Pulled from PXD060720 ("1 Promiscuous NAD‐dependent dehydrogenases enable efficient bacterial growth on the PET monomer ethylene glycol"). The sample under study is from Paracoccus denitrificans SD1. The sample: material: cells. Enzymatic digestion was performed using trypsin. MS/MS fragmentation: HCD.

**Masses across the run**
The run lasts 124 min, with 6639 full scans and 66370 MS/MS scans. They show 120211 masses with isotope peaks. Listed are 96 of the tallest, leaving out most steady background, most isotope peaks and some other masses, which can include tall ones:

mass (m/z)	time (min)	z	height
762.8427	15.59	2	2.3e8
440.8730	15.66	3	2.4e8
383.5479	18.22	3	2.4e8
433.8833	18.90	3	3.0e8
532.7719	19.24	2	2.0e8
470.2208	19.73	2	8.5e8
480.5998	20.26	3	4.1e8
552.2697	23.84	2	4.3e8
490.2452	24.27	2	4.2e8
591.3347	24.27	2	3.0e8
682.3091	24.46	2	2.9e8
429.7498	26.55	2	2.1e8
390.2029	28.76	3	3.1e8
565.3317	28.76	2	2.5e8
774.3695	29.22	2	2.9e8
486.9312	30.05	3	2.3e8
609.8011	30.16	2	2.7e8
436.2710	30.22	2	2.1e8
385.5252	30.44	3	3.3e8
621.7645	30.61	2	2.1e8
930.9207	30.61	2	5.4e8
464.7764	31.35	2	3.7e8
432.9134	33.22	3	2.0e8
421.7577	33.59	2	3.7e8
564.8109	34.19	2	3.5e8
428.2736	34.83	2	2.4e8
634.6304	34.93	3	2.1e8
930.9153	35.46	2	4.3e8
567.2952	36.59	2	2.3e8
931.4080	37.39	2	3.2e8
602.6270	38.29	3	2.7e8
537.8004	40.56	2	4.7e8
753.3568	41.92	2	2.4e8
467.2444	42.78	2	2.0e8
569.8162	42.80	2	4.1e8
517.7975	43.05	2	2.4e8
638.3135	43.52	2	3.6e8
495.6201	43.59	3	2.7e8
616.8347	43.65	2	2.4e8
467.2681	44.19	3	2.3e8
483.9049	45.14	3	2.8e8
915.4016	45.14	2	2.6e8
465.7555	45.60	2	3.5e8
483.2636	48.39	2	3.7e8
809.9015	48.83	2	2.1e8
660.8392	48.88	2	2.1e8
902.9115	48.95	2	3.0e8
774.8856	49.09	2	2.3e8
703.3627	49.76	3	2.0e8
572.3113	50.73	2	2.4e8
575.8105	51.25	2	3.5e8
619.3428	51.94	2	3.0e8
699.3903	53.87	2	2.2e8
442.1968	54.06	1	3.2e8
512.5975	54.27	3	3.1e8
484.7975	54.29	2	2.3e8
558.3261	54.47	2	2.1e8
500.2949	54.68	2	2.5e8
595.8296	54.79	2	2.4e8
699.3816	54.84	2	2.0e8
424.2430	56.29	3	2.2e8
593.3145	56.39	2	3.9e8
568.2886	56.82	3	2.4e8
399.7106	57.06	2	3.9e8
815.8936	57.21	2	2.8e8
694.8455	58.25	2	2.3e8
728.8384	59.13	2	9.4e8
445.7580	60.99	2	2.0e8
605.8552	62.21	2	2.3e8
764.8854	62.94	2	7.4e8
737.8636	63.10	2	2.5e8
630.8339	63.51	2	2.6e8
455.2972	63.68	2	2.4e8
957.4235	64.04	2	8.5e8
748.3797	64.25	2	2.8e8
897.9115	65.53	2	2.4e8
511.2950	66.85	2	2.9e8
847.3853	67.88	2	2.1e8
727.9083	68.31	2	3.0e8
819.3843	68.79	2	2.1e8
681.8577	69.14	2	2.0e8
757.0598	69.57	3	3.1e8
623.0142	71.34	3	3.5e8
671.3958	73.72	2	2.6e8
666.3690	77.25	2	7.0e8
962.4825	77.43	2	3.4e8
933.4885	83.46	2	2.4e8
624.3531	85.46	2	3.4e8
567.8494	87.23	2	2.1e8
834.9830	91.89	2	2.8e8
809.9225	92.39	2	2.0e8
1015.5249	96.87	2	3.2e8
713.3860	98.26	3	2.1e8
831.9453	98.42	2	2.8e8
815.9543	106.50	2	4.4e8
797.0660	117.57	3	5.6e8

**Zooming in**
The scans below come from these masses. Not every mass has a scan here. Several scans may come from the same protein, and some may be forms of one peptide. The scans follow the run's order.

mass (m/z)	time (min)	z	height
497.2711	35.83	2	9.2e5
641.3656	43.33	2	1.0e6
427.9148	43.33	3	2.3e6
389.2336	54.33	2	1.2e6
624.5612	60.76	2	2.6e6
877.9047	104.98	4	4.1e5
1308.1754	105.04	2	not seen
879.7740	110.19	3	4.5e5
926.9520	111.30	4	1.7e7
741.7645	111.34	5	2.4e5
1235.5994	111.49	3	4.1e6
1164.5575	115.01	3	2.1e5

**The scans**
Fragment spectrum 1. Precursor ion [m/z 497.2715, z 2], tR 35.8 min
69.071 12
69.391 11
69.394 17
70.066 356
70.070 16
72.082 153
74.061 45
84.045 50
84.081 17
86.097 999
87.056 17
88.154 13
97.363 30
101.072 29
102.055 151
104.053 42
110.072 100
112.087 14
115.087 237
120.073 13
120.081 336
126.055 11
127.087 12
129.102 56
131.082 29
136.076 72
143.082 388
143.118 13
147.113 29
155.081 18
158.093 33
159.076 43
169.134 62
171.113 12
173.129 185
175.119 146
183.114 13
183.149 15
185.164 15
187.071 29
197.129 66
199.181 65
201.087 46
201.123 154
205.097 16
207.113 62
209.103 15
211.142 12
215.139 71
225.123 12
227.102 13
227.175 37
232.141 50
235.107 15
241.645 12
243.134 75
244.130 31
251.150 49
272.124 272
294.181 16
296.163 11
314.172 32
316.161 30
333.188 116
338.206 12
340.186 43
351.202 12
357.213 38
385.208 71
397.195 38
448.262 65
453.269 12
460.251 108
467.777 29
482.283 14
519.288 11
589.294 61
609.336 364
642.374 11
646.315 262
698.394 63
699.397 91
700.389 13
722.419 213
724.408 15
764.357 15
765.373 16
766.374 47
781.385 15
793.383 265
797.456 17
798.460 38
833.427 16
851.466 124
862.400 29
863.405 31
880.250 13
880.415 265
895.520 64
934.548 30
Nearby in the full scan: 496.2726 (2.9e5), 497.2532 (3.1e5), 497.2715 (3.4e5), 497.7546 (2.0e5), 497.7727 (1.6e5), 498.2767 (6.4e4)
Proposed peptide: AAELLYTGR - 99%
Annotation: [(175.119, "y(1)"), (232.141, "y(2)"), (333.188, "y(3)"), (609.336, "y(5)"), (722.419, "y(6)"), (851.466, "y(7)"), (143.082, "b(2)"), (272.124, "b(3)"), (385.208, "b(4)"), (158.093, "y(1)-NH3"), (316.161, "y(3)-NH3"), (296.163, "y(5)-H2O++"), (115.087, "a(2)"), (244.130, "a(3)"), (357.213, "a(4)"), (131.082, "int(TG-CO)"), (159.076, "int(TG)"), (199.181, "int(LL-CO)"), (201.087, "int(AE)"), (215.139, "int(EL-CO)"), (225.123, "int(EL-H2O)"), (227.175, "int(LL)"), (243.134, "int(EL)"), (314.172, "int(AEL)"), (74.061, "immonium T"), (84.045, "immonium E-H2O"), (86.097, "immonium L/I"), (102.055, "immonium E"), (112.087, "immonium R-NH3"), (136.076, "immonium Y")]
Probably mixed in: ISFGEGVER [z=2] - b(2) 201.123, y(4) 460.251, y(5) 589.294, y(6) 646.315, y(7) 793.383, y(8) 880.415

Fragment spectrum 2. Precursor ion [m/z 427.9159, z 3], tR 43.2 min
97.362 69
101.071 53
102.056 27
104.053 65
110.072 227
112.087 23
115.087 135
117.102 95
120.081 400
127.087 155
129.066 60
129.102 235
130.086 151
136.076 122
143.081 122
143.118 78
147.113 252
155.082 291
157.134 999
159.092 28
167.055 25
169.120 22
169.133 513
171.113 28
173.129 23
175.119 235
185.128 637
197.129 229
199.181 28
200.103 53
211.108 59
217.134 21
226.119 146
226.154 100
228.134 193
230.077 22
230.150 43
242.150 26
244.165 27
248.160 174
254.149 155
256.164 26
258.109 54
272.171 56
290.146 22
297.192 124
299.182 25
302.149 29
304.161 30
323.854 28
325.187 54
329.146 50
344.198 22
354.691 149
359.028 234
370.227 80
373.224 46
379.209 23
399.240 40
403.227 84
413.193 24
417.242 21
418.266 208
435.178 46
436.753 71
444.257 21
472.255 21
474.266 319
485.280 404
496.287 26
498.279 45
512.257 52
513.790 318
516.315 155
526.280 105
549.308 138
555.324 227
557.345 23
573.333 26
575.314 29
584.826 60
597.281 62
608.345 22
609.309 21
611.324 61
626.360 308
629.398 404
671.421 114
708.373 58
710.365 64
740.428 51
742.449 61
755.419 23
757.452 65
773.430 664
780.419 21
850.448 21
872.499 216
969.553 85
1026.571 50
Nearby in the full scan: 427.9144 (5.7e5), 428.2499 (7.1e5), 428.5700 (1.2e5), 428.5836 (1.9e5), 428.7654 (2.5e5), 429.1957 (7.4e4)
Proposed peptide: LAAGPVFAHGITK - 99%
Annotation: [(147.113, "y(1)"), (248.160, "y(2)"), (418.266, "y(4)"), (555.324, "y(5)"), (626.360, "y(6)"), (773.430, "y(7)"), (872.499, "y(8)"), (436.753, "y(8)++"), (969.553, "y(9)"), (485.280, "y(9)++"), (1026.571, "y(10)"), (513.790, "y(10)++"), (549.308, "y(11)++"), (584.826, "y(12)++"), (185.128, "b(2)"), (256.164, "b(3)"), (129.102, "y(1)-H2O"), (130.086, "y(1)-NH3"), (230.150, "y(2)-H2O"), (608.345, "y(6)-H2O"), (755.419, "y(7)-H2O"), (157.134, "a(2)"), (101.071, "int(AG-CO)"), (115.087, "int(AA-CO)"), (127.087, "int(GP-CO)"), (129.066, "int(AG)"), (143.081, "int(AA)"), (143.118, "int(GI-CO)"), (155.082, "int(GP)"), (169.133, "int(PV-CO)"), (171.113, "int(GI)"), (197.129, "int(PV)"), (200.103, "int(AAG)"), (226.119, "int(AGP)"), (254.149, "int(GPV)"), (325.187, "int(AGPV)"), (344.198, "int(PVF)"), (379.209, "int(AHGI)"), (413.193, "int(FAHG)"), (110.072, "immonium H"), (120.081, "immonium F")]

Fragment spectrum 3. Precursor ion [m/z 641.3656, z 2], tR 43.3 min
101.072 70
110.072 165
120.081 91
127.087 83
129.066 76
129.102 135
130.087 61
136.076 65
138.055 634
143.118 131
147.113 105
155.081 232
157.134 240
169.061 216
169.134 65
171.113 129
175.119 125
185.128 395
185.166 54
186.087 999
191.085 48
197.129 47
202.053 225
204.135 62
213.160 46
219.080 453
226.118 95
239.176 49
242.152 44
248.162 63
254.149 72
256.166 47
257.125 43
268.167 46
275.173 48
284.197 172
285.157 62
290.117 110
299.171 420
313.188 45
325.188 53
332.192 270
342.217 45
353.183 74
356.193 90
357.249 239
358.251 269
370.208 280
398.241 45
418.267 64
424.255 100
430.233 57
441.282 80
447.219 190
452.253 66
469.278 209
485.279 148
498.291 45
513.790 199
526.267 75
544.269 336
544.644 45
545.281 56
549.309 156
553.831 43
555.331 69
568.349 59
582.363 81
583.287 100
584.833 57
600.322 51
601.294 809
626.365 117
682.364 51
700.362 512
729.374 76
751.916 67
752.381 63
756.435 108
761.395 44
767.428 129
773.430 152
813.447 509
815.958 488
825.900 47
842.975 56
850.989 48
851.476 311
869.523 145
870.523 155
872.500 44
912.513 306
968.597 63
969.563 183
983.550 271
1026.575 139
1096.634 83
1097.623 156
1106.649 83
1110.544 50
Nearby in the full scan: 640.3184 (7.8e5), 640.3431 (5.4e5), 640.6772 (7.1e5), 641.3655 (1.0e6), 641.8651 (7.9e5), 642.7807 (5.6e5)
The same neutral mass as scan 2, in a different charge state and at about the same time. The peaks in common include scan 2's y(7), y(8), y(9), y(9)++, y(10), y(10)++, y(11)++ and y(12)++.
Proposed peptide: LAAGPVFAHGITK - 90%
Annotation: [(147.113, "y(1)"), (248.162, "y(2)"), (418.267, "y(4)"), (555.331, "y(5)"), (626.365, "y(6)"), (773.430, "y(7)"), (872.500, "y(8)"), (969.563, "y(9)"), (485.279, "y(9)++"), (1026.575, "y(10)"), (513.790, "y(10)++"), (1097.623, "y(11)"), (549.309, "y(11)++"), (584.833, "y(12)++"), (185.128, "b(2)"), (256.166, "b(3)"), (313.188, "b(4)"), (129.102, "y(1)-H2O"), (130.087, "y(1)-NH3"), (452.253, "b(10)-H2O++"), (157.134, "a(2)"), (110.072, "immonium H"), (120.081, "immonium F")]
Probably mixed in: AM[+15.9949]APGLEQHVIGIRPGEK [z=3] - b(2) 219.080, b(3) 290.117, y(4) 430.233, y(7) 756.435, y(8) 869.523, y(9) 968.597

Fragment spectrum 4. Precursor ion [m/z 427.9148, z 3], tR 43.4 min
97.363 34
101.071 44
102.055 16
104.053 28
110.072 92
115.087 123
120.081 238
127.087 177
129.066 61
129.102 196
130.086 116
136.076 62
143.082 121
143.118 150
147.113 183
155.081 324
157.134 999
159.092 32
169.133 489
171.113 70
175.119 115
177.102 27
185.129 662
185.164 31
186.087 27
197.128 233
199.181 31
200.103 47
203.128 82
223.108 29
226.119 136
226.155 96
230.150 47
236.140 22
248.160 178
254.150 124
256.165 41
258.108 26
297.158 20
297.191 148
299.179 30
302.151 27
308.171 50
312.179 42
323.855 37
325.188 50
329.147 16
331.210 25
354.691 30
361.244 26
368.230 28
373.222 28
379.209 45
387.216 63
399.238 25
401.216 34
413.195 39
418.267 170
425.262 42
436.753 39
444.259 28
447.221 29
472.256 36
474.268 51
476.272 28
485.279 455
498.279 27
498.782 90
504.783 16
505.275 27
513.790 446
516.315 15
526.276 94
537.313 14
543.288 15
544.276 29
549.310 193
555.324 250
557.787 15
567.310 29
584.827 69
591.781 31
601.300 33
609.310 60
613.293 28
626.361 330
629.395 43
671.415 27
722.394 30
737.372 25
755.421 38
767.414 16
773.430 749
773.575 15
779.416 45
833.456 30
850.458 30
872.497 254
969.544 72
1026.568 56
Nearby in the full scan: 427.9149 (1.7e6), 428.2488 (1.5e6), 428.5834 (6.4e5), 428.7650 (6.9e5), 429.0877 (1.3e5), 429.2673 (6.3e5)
Same precursor as scan 2 and at about the same time. The peaks in common include that scan's y(8), y(8)++, y(9), y(9)++, y(10), y(10)++, y(11)++ and y(12)++.
Proposed peptide: LAAGPVFAHGITK - 99%
Annotation: [(147.113, "y(1)"), (248.160, "y(2)"), (361.244, "y(3)"), (418.267, "y(4)"), (555.324, "y(5)"), (626.361, "y(6)"), (773.430, "y(7)"), (387.216, "y(7)++"), (872.497, "y(8)"), (436.753, "y(8)++"), (969.544, "y(9)"), (485.279, "y(9)++"), (1026.568, "y(10)"), (513.790, "y(10)++"), (549.310, "y(11)++"), (584.827, "y(12)++"), (185.129, "b(2)"), (256.165, "b(3)"), (129.102, "y(1)-H2O"), (130.086, "y(1)-NH3"), (230.150, "y(2)-H2O"), (537.313, "y(5)-H2O"), (755.421, "y(7)-H2O"), (476.272, "y(9)-H2O++"), (504.783, "y(10)-H2O++"), (505.275, "y(10)-NH3++"), (157.134, "a(2)"), (101.071, "int(AG-CO)"), (115.087, "int(AA-CO)"), (127.087, "int(GP-CO)"), (129.066, "int(AG)"), (143.082, "int(AA)"), (143.118, "int(GI-CO)"), (155.081, "int(GP)"), (169.133, "int(PV-CO)"), (171.113, "int(GI)"), (197.128, "int(PV)"), (200.103, "int(AAG)"), (226.119, "int(AGP)"), (254.150, "int(GPV)"), (297.158, "int(AAGP)"), (308.171, "int(HGI)"), (325.188, "int(AGPV)"), (379.209, "int(AHGI)"), (401.216, "int(GPVF)"), (413.195, "int(FAHG)"), (609.310, "int(PVFAHG)"), (110.072, "immonium H"), (120.081, "immonium F")]

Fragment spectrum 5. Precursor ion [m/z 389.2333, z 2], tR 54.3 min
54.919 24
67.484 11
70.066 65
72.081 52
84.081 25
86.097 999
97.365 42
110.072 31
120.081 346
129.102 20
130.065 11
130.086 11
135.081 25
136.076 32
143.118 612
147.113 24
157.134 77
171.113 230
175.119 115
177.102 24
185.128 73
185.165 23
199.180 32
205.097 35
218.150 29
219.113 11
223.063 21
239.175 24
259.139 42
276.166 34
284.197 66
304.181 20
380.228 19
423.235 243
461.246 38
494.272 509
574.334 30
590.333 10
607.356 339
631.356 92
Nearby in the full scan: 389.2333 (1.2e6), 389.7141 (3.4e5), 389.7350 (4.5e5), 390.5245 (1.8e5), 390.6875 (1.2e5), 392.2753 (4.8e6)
Proposed peptide: GLLAFTR - 99%
Annotation: [(175.119, "y(1)"), (276.166, "y(2)"), (423.235, "y(3)"), (494.272, "y(4)"), (607.356, "y(5)"), (304.181, "y(5)++"), (171.113, "b(2)"), (284.197, "b(3)"), (259.139, "y(2)-NH3"), (590.333, "y(5)-NH3"), (143.118, "a(2)"), (380.228, "precursor-H2O++"), (157.134, "int(LA-CO)"), (185.128, "int(LA)"), (219.113, "int(AF)"), (86.097, "immonium L/I"), (120.081, "immonium F")]

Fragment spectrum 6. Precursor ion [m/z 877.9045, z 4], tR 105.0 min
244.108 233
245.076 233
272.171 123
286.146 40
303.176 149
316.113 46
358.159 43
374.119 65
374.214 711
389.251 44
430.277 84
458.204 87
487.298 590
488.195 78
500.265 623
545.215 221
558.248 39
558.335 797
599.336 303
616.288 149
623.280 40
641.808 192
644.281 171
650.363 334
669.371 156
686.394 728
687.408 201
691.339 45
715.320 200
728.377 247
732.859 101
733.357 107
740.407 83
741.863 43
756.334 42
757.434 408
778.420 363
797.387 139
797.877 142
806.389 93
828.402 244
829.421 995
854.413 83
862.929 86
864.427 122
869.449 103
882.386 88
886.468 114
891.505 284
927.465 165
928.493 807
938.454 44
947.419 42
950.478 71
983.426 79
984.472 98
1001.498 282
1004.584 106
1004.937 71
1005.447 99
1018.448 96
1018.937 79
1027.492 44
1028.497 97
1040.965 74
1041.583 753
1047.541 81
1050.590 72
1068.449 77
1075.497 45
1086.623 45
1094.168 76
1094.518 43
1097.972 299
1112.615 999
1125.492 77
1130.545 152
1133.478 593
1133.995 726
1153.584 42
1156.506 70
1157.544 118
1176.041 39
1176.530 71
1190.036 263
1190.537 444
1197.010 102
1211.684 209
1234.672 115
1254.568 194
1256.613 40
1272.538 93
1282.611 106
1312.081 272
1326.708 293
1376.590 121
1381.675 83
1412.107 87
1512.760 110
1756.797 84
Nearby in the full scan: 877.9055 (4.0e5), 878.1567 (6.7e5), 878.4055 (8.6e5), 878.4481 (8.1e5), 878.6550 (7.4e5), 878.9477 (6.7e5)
Proposed peptide: VMGAEEGHAWGFWNALHDADALEDEAQALAQR - 99%
Annotation: [(303.176, "y(2)"), (374.214, "y(3)"), (487.298, "y(4)"), (558.335, "y(5)"), (686.394, "y(6)"), (757.434, "y(7)"), (886.468, "y(8)"), (1001.498, "y(9)"), (1130.545, "y(10)"), (882.386, "b(9)"), (1068.449, "b(10)"), (1125.492, "b(11)"), (1272.538, "b(12)"), (1756.797, "b(16)"), (947.419, "b(17)++"), (1004.937, "b(18)++"), (1097.972, "b(20)++"), (1133.478, "b(21)++"), (1190.036, "b(22)++"), (1254.568, "b(23)++"), (1312.081, "b(24)++"), (1376.590, "b(25)++"), (1412.107, "b(26)++"), (286.146, "y(2)-NH3"), (669.371, "y(6)-NH3"), (740.407, "y(7)-NH3"), (869.449, "y(8)-NH3"), (984.472, "y(9)-NH3"), (741.863, "y(14)-H2O++"), (316.113, "int(EEG)"), (358.159, "int(LED)"), (374.119, "int(EDE)"), (1005.447, "b(18)++ isotope"), (1190.537, "b(22)++ isotope")]
Probably mixed in: GWWDVALVTEVPMPR [z=2] - b(2) 244.108, y(2) 272.171, y(4) 500.265, b(4) 545.215, y(5) 599.336, b(5) 644.281, b(6) 715.320, y(6) 728.377, b(7) 828.402, y(7) 829.421, b(8) 927.465, y(8) 928.493, y(10) 1112.615, y(11) 1211.684, y(12) 1326.708

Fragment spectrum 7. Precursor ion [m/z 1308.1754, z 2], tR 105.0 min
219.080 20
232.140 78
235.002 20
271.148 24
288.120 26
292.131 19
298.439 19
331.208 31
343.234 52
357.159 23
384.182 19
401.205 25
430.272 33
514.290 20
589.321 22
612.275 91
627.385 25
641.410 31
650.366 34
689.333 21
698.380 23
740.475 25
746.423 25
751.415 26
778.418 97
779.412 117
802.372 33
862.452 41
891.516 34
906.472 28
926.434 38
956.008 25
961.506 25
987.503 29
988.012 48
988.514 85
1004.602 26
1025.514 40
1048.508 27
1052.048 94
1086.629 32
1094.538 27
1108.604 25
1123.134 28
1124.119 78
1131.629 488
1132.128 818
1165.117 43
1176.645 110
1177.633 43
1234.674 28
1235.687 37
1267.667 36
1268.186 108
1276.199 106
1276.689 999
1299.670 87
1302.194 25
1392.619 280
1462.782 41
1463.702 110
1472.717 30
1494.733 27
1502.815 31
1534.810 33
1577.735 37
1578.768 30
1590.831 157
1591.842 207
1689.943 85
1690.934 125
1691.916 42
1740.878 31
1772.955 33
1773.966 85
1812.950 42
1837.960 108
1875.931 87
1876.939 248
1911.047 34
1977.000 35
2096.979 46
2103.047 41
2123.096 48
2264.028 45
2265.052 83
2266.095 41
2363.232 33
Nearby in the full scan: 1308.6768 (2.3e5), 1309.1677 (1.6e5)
Proposed peptide: TGELLGAHM[+15.9949]VGAEVTELIQGYVVGR - 99%
Annotation: [(232.140, "y(2)"), (331.208, "y(3)"), (430.272, "y(4)"), (650.366, "y(6)"), (778.418, "y(7)"), (891.516, "y(8)"), (1004.602, "y(9)"), (1234.674, "y(11)"), (1462.782, "y(13)"), (1590.831, "y(15)"), (1689.943, "y(16)"), (987.503, "y(18)++"), (288.120, "b(3)"), (401.205, "b(4)"), (514.290, "b(5)"), (779.412, "b(8)"), (926.434, "b(9)"), (1025.514, "b(10)"), (1837.960, "b(18)"), (1772.955, "y(17)-CH4SO"), (751.415, "a(8)"), (1299.670, "precursor-NH3++"), (988.012, "y(18)++ isotope"), (988.514, "y(18)++ 2nd isotope"), (1235.687, "y(11) isotope"), (1591.842, "y(15) isotope"), (1690.934, "y(16) isotope")]

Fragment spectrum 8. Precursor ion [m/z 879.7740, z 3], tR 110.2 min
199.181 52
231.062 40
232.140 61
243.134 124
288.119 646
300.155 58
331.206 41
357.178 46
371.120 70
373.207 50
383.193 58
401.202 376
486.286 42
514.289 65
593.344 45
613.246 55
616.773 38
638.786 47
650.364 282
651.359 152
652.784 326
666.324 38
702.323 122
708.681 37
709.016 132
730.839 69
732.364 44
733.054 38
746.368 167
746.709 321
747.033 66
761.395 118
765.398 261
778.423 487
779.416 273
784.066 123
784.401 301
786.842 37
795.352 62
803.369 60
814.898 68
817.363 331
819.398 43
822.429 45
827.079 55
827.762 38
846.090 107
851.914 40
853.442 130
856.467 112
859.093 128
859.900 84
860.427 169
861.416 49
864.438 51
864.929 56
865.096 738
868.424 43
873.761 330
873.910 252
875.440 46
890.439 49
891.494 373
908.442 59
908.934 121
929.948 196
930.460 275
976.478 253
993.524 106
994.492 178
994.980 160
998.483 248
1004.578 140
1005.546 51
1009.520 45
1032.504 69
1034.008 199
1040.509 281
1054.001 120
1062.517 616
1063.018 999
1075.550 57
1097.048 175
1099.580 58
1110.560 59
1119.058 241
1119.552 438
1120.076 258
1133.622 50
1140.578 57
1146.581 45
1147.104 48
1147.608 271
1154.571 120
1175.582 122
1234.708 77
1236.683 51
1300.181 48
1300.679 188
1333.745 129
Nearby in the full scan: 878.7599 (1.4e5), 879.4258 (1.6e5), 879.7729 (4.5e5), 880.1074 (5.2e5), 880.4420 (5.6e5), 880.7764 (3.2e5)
Compared with scan 7, this peptide measures about 21.96 Da heavier. Shared peaks include that scan's b(3), b(4), b(5), b(8), y(2), y(3), y(6) and y(7). Shifted by that mass, divided by the ion's charge: scan 7's y(18)++ to 998.483.
Proposed peptide: TGELLGAHMVGAEVTELIQGYVVGR plus a potassium ion in place of a proton (+37.956 Da), site not determined - 90%
Annotation: [(232.140, "y(2)"), (331.206, "y(3)"), (593.344, "y(5)"), (650.364, "y(6)"), (778.423, "y(7)"), (891.494, "y(8)"), (1004.578, "y(9)"), (1133.622, "y(10)"), (1333.745, "y(12)"), (814.898, "y(15)++"), (864.438, "y(16)++"), (929.948, "y(17)++"), (998.483, "y(18)++"), (1034.008, "y(19)++"), (1062.517, "y(20)++"), (1119.058, "y(21)++"), (1175.582, "y(22)++"), (784.066, "y(22)+++"), (827.079, "y(23)+++"), (846.090, "y(24)+++"), (288.119, "b(3)"), (401.202, "b(4)"), (514.289, "b(5)"), (779.416, "b(8)"), (1009.520, "b(10)"), (652.784, "b(13)++"), (702.323, "b(14)++"), (817.363, "b(16)++"), (873.910, "b(17)++"), (930.460, "b(18)++"), (994.492, "b(19)++"), (1054.001, "y(20)-NH3++"), (1110.560, "y(21)-NH3++"), (383.193, "b(4)-H2O"), (761.395, "b(8)-H2O"), (1119.552, "b(12)-H2O"), (373.207, "a(4)"), (873.761, "precursor-H2O+++"), (243.134, "int(EL)"), (300.155, "int(GEL)"), (784.401, "y(22)+++ isotope"), (1063.018, "y(20)++ isotope")]

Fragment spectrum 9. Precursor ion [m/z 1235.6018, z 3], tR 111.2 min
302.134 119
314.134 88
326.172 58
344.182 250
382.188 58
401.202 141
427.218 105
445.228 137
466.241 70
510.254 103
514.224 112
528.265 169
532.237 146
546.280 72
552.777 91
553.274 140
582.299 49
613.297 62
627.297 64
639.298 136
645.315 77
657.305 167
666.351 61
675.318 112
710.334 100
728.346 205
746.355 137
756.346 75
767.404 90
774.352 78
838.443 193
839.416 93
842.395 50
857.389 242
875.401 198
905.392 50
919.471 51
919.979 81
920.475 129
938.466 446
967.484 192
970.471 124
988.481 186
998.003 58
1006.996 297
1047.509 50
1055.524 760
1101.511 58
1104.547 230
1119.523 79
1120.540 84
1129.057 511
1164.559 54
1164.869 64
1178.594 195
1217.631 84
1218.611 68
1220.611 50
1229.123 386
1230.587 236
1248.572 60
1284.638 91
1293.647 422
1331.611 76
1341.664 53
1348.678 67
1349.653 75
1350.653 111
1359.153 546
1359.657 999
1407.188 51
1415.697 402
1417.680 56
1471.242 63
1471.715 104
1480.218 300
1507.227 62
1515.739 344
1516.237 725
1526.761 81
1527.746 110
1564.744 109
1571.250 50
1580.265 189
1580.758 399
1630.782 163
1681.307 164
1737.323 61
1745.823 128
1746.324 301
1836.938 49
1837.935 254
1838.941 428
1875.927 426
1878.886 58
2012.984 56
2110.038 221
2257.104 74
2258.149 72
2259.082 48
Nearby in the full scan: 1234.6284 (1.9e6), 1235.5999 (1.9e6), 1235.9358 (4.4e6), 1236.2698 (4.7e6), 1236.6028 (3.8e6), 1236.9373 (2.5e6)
Proposed peptide: TLETTEAELMETVFPHPTLSEMLHEATLSAYGR - 99%
Annotation: [(466.241, "y(4)"), (553.274, "y(5)"), (666.351, "y(6)"), (767.404, "y(7)"), (838.443, "y(8)"), (967.484, "y(9)"), (1104.547, "y(10)"), (552.777, "y(10)++"), (1217.631, "y(11)"), (1348.678, "y(12)"), (1564.744, "y(14)"), (839.416, "y(15)++"), (1875.927, "y(17)"), (938.466, "y(17)++"), (2012.984, "y(18)"), (1006.996, "y(18)++"), (2110.038, "y(19)"), (1055.524, "y(19)++"), (2257.104, "y(20)"), (1129.057, "y(20)++"), (1178.594, "y(21)++"), (1229.123, "y(22)++"), (1293.647, "y(23)++"), (1359.153, "y(24)++"), (1415.697, "y(25)++"), (1480.218, "y(26)++"), (1515.739, "y(27)++"), (1580.265, "y(28)++"), (1630.782, "y(29)++"), (1681.307, "y(30)++"), (1745.823, "y(31)++"), (344.182, "b(3)"), (445.228, "b(4)"), (546.280, "b(5)"), (675.318, "b(6)"), (746.355, "b(7)"), (875.401, "b(8)"), (988.481, "b(9)"), (1119.523, "b(10)"), (1248.572, "b(11)"), (1737.323, "b(31)++"), (774.352, "y(14)-NH3++"), (1120.540, "y(20)-NH3++"), (1220.611, "y(22)-NH3++"), (1284.638, "y(23)-H2O++"), (1350.653, "y(24)-NH3++"), (1407.188, "y(25)-NH3++"), (1471.715, "y(26)-NH3++"), (1507.227, "y(27)-NH3++"), (1571.250, "y(28)-H2O++"), (326.172, "b(3)-H2O"), (427.218, "b(4)-H2O"), (528.265, "b(5)-H2O"), (657.305, "b(6)-H2O"), (728.346, "b(7)-H2O"), (857.389, "b(8)-H2O"), (970.471, "b(9)-H2O"), (1101.511, "b(10)-H2O"), (1331.611, "b(12)-H2O"), (302.134, "int(TEA)"), (382.188, "int(FPH)"), (1359.657, "y(24)++ isotope"), (1516.237, "y(27)++ isotope"), (1580.758, "y(28)++ isotope"), (1746.324, "y(31)++ isotope")]

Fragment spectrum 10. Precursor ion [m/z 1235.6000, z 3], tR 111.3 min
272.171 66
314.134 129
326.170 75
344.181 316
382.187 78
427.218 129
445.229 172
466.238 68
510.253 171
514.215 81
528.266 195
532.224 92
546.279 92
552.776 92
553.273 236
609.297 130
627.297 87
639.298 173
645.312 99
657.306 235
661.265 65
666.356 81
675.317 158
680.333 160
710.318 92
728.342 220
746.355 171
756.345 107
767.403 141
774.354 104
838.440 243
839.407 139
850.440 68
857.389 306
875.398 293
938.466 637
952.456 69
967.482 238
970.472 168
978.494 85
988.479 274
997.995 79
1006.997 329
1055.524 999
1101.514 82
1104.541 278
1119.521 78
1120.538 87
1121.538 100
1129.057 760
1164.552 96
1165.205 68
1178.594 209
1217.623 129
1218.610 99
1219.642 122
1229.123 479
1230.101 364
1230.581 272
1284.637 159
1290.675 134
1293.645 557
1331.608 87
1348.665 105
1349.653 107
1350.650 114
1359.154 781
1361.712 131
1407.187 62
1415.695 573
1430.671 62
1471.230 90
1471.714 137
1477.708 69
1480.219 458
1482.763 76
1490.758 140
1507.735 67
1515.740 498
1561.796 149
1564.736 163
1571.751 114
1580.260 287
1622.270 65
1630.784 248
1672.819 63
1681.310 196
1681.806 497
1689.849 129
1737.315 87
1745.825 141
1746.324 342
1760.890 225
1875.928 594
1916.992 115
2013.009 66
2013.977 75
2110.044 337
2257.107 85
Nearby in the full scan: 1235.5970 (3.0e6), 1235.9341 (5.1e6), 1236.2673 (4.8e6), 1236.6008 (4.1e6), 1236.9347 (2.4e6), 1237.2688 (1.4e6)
Same precursor as scan 9 and at about the same time. Shared peaks include that scan's y(24)++, y(25)++, y(26)++, y(27)++, y(28)++, y(29)++, y(30)++ and y(31)++.
Proposed peptide: TLETTEAELMETVFPHPTLSEMLHEATLSAYGR - 99%
Annotation: [(466.238, "y(4)"), (553.273, "y(5)"), (666.356, "y(6)"), (767.403, "y(7)"), (838.440, "y(8)"), (967.482, "y(9)"), (1104.541, "y(10)"), (552.776, "y(10)++"), (1217.623, "y(11)"), (1348.665, "y(12)"), (1477.708, "y(13)"), (1564.736, "y(14)"), (839.407, "y(15)++"), (1875.928, "y(17)"), (938.466, "y(17)++"), (1006.997, "y(18)++"), (2110.044, "y(19)"), (1055.524, "y(19)++"), (2257.107, "y(20)"), (1129.057, "y(20)++"), (1178.594, "y(21)++"), (1229.123, "y(22)++"), (1293.645, "y(23)++"), (1359.154, "y(24)++"), (1415.695, "y(25)++"), (1480.219, "y(26)++"), (1515.740, "y(27)++"), (1580.260, "y(28)++"), (1630.784, "y(29)++"), (1681.310, "y(30)++"), (1745.825, "y(31)++"), (344.181, "b(3)"), (445.229, "b(4)"), (546.279, "b(5)"), (675.317, "b(6)"), (746.355, "b(7)"), (875.398, "b(8)"), (988.479, "b(9)"), (1119.521, "b(10)"), (1737.315, "b(31)++"), (774.354, "y(14)-NH3++"), (997.995, "y(18)-H2O++"), (1120.538, "y(20)-NH3++"), (1284.637, "y(23)-H2O++"), (1350.650, "y(24)-NH3++"), (1407.187, "y(25)-NH3++"), (1471.714, "y(26)-NH3++"), (1571.751, "y(28)-NH3++"), (1622.270, "y(29)-NH3++"), (326.170, "b(3)-H2O"), (427.218, "b(4)-H2O"), (528.266, "b(5)-H2O"), (657.306, "b(6)-H2O"), (728.342, "b(7)-H2O"), (857.389, "b(8)-H2O"), (970.472, "b(9)-H2O"), (1101.514, "b(10)-H2O"), (1331.608, "b(12)-H2O"), (1430.671, "b(13)-H2O"), (382.187, "int(FPH)"), (1681.806, "y(30)++ isotope"), (1746.324, "y(31)++ isotope")]

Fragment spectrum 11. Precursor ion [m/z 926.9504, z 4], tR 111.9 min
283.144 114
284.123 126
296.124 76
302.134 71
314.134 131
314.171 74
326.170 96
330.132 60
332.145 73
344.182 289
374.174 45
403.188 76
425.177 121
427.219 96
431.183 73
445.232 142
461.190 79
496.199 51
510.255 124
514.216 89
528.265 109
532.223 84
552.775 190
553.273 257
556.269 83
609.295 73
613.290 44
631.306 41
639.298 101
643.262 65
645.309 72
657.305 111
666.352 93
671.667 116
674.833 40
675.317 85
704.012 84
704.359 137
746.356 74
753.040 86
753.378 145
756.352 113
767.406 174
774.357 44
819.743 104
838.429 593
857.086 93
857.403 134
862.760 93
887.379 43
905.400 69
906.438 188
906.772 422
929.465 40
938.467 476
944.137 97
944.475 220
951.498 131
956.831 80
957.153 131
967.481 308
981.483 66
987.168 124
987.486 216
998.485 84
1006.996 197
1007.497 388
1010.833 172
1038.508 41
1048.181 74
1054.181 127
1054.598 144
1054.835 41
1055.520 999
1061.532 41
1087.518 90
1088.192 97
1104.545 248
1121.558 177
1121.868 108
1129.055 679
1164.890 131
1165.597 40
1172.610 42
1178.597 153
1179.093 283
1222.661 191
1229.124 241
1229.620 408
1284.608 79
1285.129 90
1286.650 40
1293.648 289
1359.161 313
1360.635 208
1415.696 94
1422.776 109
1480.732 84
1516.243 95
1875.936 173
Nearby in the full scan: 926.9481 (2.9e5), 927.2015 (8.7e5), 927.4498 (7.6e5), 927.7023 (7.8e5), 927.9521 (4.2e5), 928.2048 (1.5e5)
The same neutral mass as scan 10, at another charge. Shared peaks include scan 10's y(18)++, y(19)++, y(20)++, y(21)++, y(22)++, y(23)++, y(24)++ and y(25)++.
Proposed peptide: TLETTEAELMETVFPHPTLSEMLHEATLSAYGR - 99%
Annotation: [(553.273, "y(5)"), (666.352, "y(6)"), (767.406, "y(7)"), (838.429, "y(8)"), (967.481, "y(9)"), (1104.545, "y(10)"), (552.775, "y(10)++"), (674.833, "y(12)++"), (1875.936, "y(17)"), (938.467, "y(17)++"), (1006.996, "y(18)++"), (671.667, "y(18)+++"), (1055.520, "y(19)++"), (704.012, "y(19)+++"), (1129.055, "y(20)++"), (753.040, "y(20)+++"), (1178.597, "y(21)++"), (1229.124, "y(22)++"), (819.743, "y(22)+++"), (1293.648, "y(23)++"), (862.760, "y(23)+++"), (1359.161, "y(24)++"), (906.438, "y(24)+++"), (1415.696, "y(25)++"), (944.137, "y(25)+++"), (1010.833, "y(27)+++"), (1087.518, "y(29)+++"), (344.182, "b(3)"), (445.232, "b(4)"), (675.317, "b(6)"), (746.356, "b(7)"), (774.357, "y(14)-NH3++"), (929.465, "y(17)-H2O++"), (998.485, "y(18)-NH3++"), (1285.129, "y(23)-NH3++"), (326.170, "b(3)-H2O"), (427.219, "b(4)-H2O"), (528.265, "b(5)-H2O"), (657.305, "b(6)-H2O"), (857.403, "b(8)-H2O"), (1360.635, "b(24)-H2O++"), (284.123, "int(TEA-H2O)"), (302.134, "int(TEA)"), (314.134, "int(ETT-H2O)"), (314.171, "int(AEL)"), (330.132, "int(EAE)"), (332.145, "int(ETT)"), (374.174, "int(ELM)"), (461.190, "int(ETTE)"), (753.378, "y(20)+++ isotope"), (906.772, "y(24)+++ isotope"), (944.475, "y(25)+++ isotope"), (1007.497, "y(18)++ isotope"), (1179.093, "y(21)++ isotope"), (1229.620, "y(22)++ isotope")]

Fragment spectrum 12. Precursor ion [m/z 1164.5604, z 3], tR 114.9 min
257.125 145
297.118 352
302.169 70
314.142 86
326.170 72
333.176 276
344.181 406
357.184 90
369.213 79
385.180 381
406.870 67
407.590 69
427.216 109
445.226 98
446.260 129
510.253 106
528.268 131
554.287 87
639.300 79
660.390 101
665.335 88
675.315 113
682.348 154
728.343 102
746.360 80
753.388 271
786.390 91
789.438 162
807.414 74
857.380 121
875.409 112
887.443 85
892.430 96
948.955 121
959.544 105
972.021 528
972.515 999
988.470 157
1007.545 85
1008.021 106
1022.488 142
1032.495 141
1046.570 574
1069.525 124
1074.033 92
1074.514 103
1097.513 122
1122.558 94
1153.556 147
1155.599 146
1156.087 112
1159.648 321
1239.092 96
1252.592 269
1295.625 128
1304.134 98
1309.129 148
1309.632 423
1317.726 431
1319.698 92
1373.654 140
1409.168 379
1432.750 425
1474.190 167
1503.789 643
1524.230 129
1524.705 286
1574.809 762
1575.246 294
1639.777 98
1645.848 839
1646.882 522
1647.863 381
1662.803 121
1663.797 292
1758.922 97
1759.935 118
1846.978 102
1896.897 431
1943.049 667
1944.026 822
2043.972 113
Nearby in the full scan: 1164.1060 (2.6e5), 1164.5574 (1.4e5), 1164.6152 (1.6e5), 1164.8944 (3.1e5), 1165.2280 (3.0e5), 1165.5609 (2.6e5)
Relative to scan 11, the neutral mass is about 213.11 Da lighter. Shared peaks include scan 11's b(3), b(4), b(6) and b(7). Moved by the same mass, divided by the ion's charge: that scan's y(7) to 554.287 (y(5) here), y(17) to 1662.803 (y(15) here), y(19)++ to 948.955 (y(17)++ here), y(20)++ to 1022.488 (y(18)++ here), y(22)++ to 1122.558 (y(20)++ here).
Proposed peptide: TLETTEAELMETVFPHPTLSEMLHEATLSAY - 90%
Annotation: [(554.287, "y(5)"), (1662.803, "y(15)"), (1896.897, "y(17)"), (948.955, "y(17)++"), (2043.972, "y(18)"), (1022.488, "y(18)++"), (1122.558, "y(20)++"), (1252.592, "y(22)++"), (1309.129, "y(23)++"), (1373.654, "y(24)++"), (1409.168, "y(25)++"), (1524.230, "y(27)++"), (344.181, "b(3)"), (445.226, "b(4)"), (675.315, "b(6)"), (746.360, "b(7)"), (875.409, "b(8)"), (988.470, "b(9)"), (326.170, "b(3)-H2O"), (427.216, "b(4)-H2O"), (528.268, "b(5)-H2O"), (728.343, "b(7)-H2O"), (857.380, "b(8)-H2O"), (302.169, "int(TLS)"), (1309.632, "y(23)++ isotope")]

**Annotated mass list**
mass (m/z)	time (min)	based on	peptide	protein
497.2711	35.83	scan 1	AAELLYTGR	Enoyl-CoA hydratase (A1BCA6)
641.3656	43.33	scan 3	LAAGPVFAHGITK	Enoyl-CoA hydratase (A1BCA6)
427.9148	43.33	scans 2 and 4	LAAGPVFAHGITK	Enoyl-CoA hydratase (A1BCA6)
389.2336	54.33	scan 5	GLLAFTR	Enoyl-CoA hydratase (A1BCA6)
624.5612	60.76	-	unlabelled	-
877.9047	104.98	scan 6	VMGAEEGHAWGFWNALHDADALEDEAQALAQR	Enoyl-CoA hydratase (A1BCA6)
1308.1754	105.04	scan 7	TGELLGAHM[+15.9949]VGAEVTELIQGYVVGR	Dihydrolipoyl dehydrogenase (A1AZM9)
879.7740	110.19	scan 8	TGELLGAHMVGAEVTELIQGYVVGR and a potassium ion in place of a proton (+37.956 Da), position not fixed by the fragments	Dihydrolipoyl dehydrogenase (A1AZM9)
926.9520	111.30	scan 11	TLETTEAELMETVFPHPTLSEMLHEATLSAYGR	Dihydrolipoyl dehydrogenase (A1AZM9)
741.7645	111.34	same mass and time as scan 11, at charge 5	TLETTEAELMETVFPHPTLSEMLHEATLSAYGR	Dihydrolipoyl dehydrogenase (A1AZM9)
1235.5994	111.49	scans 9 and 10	TLETTEAELMETVFPHPTLSEMLHEATLSAYGR	Dihydrolipoyl dehydrogenase (A1AZM9)
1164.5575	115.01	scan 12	TLETTEAELMETVFPHPTLSEMLHEATLSAY	Dihydrolipoyl dehydrogenase (A1AZM9)

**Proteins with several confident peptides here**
- Scans 1, 2, 3, 4, 5 and 6: 4 peptides of Enoyl-CoA hydratase (Pden_5090, A1BCA6). These scans cover residues 87-93 and 168-221 of its 270 residues.
- Scans 7, 8, 9, 10, 11 and 12: 3 peptides of Dihydrolipoyl dehydrogenase (Pden_0611, A1AZM9). These scans cover residues 402-459 of its 463 residues.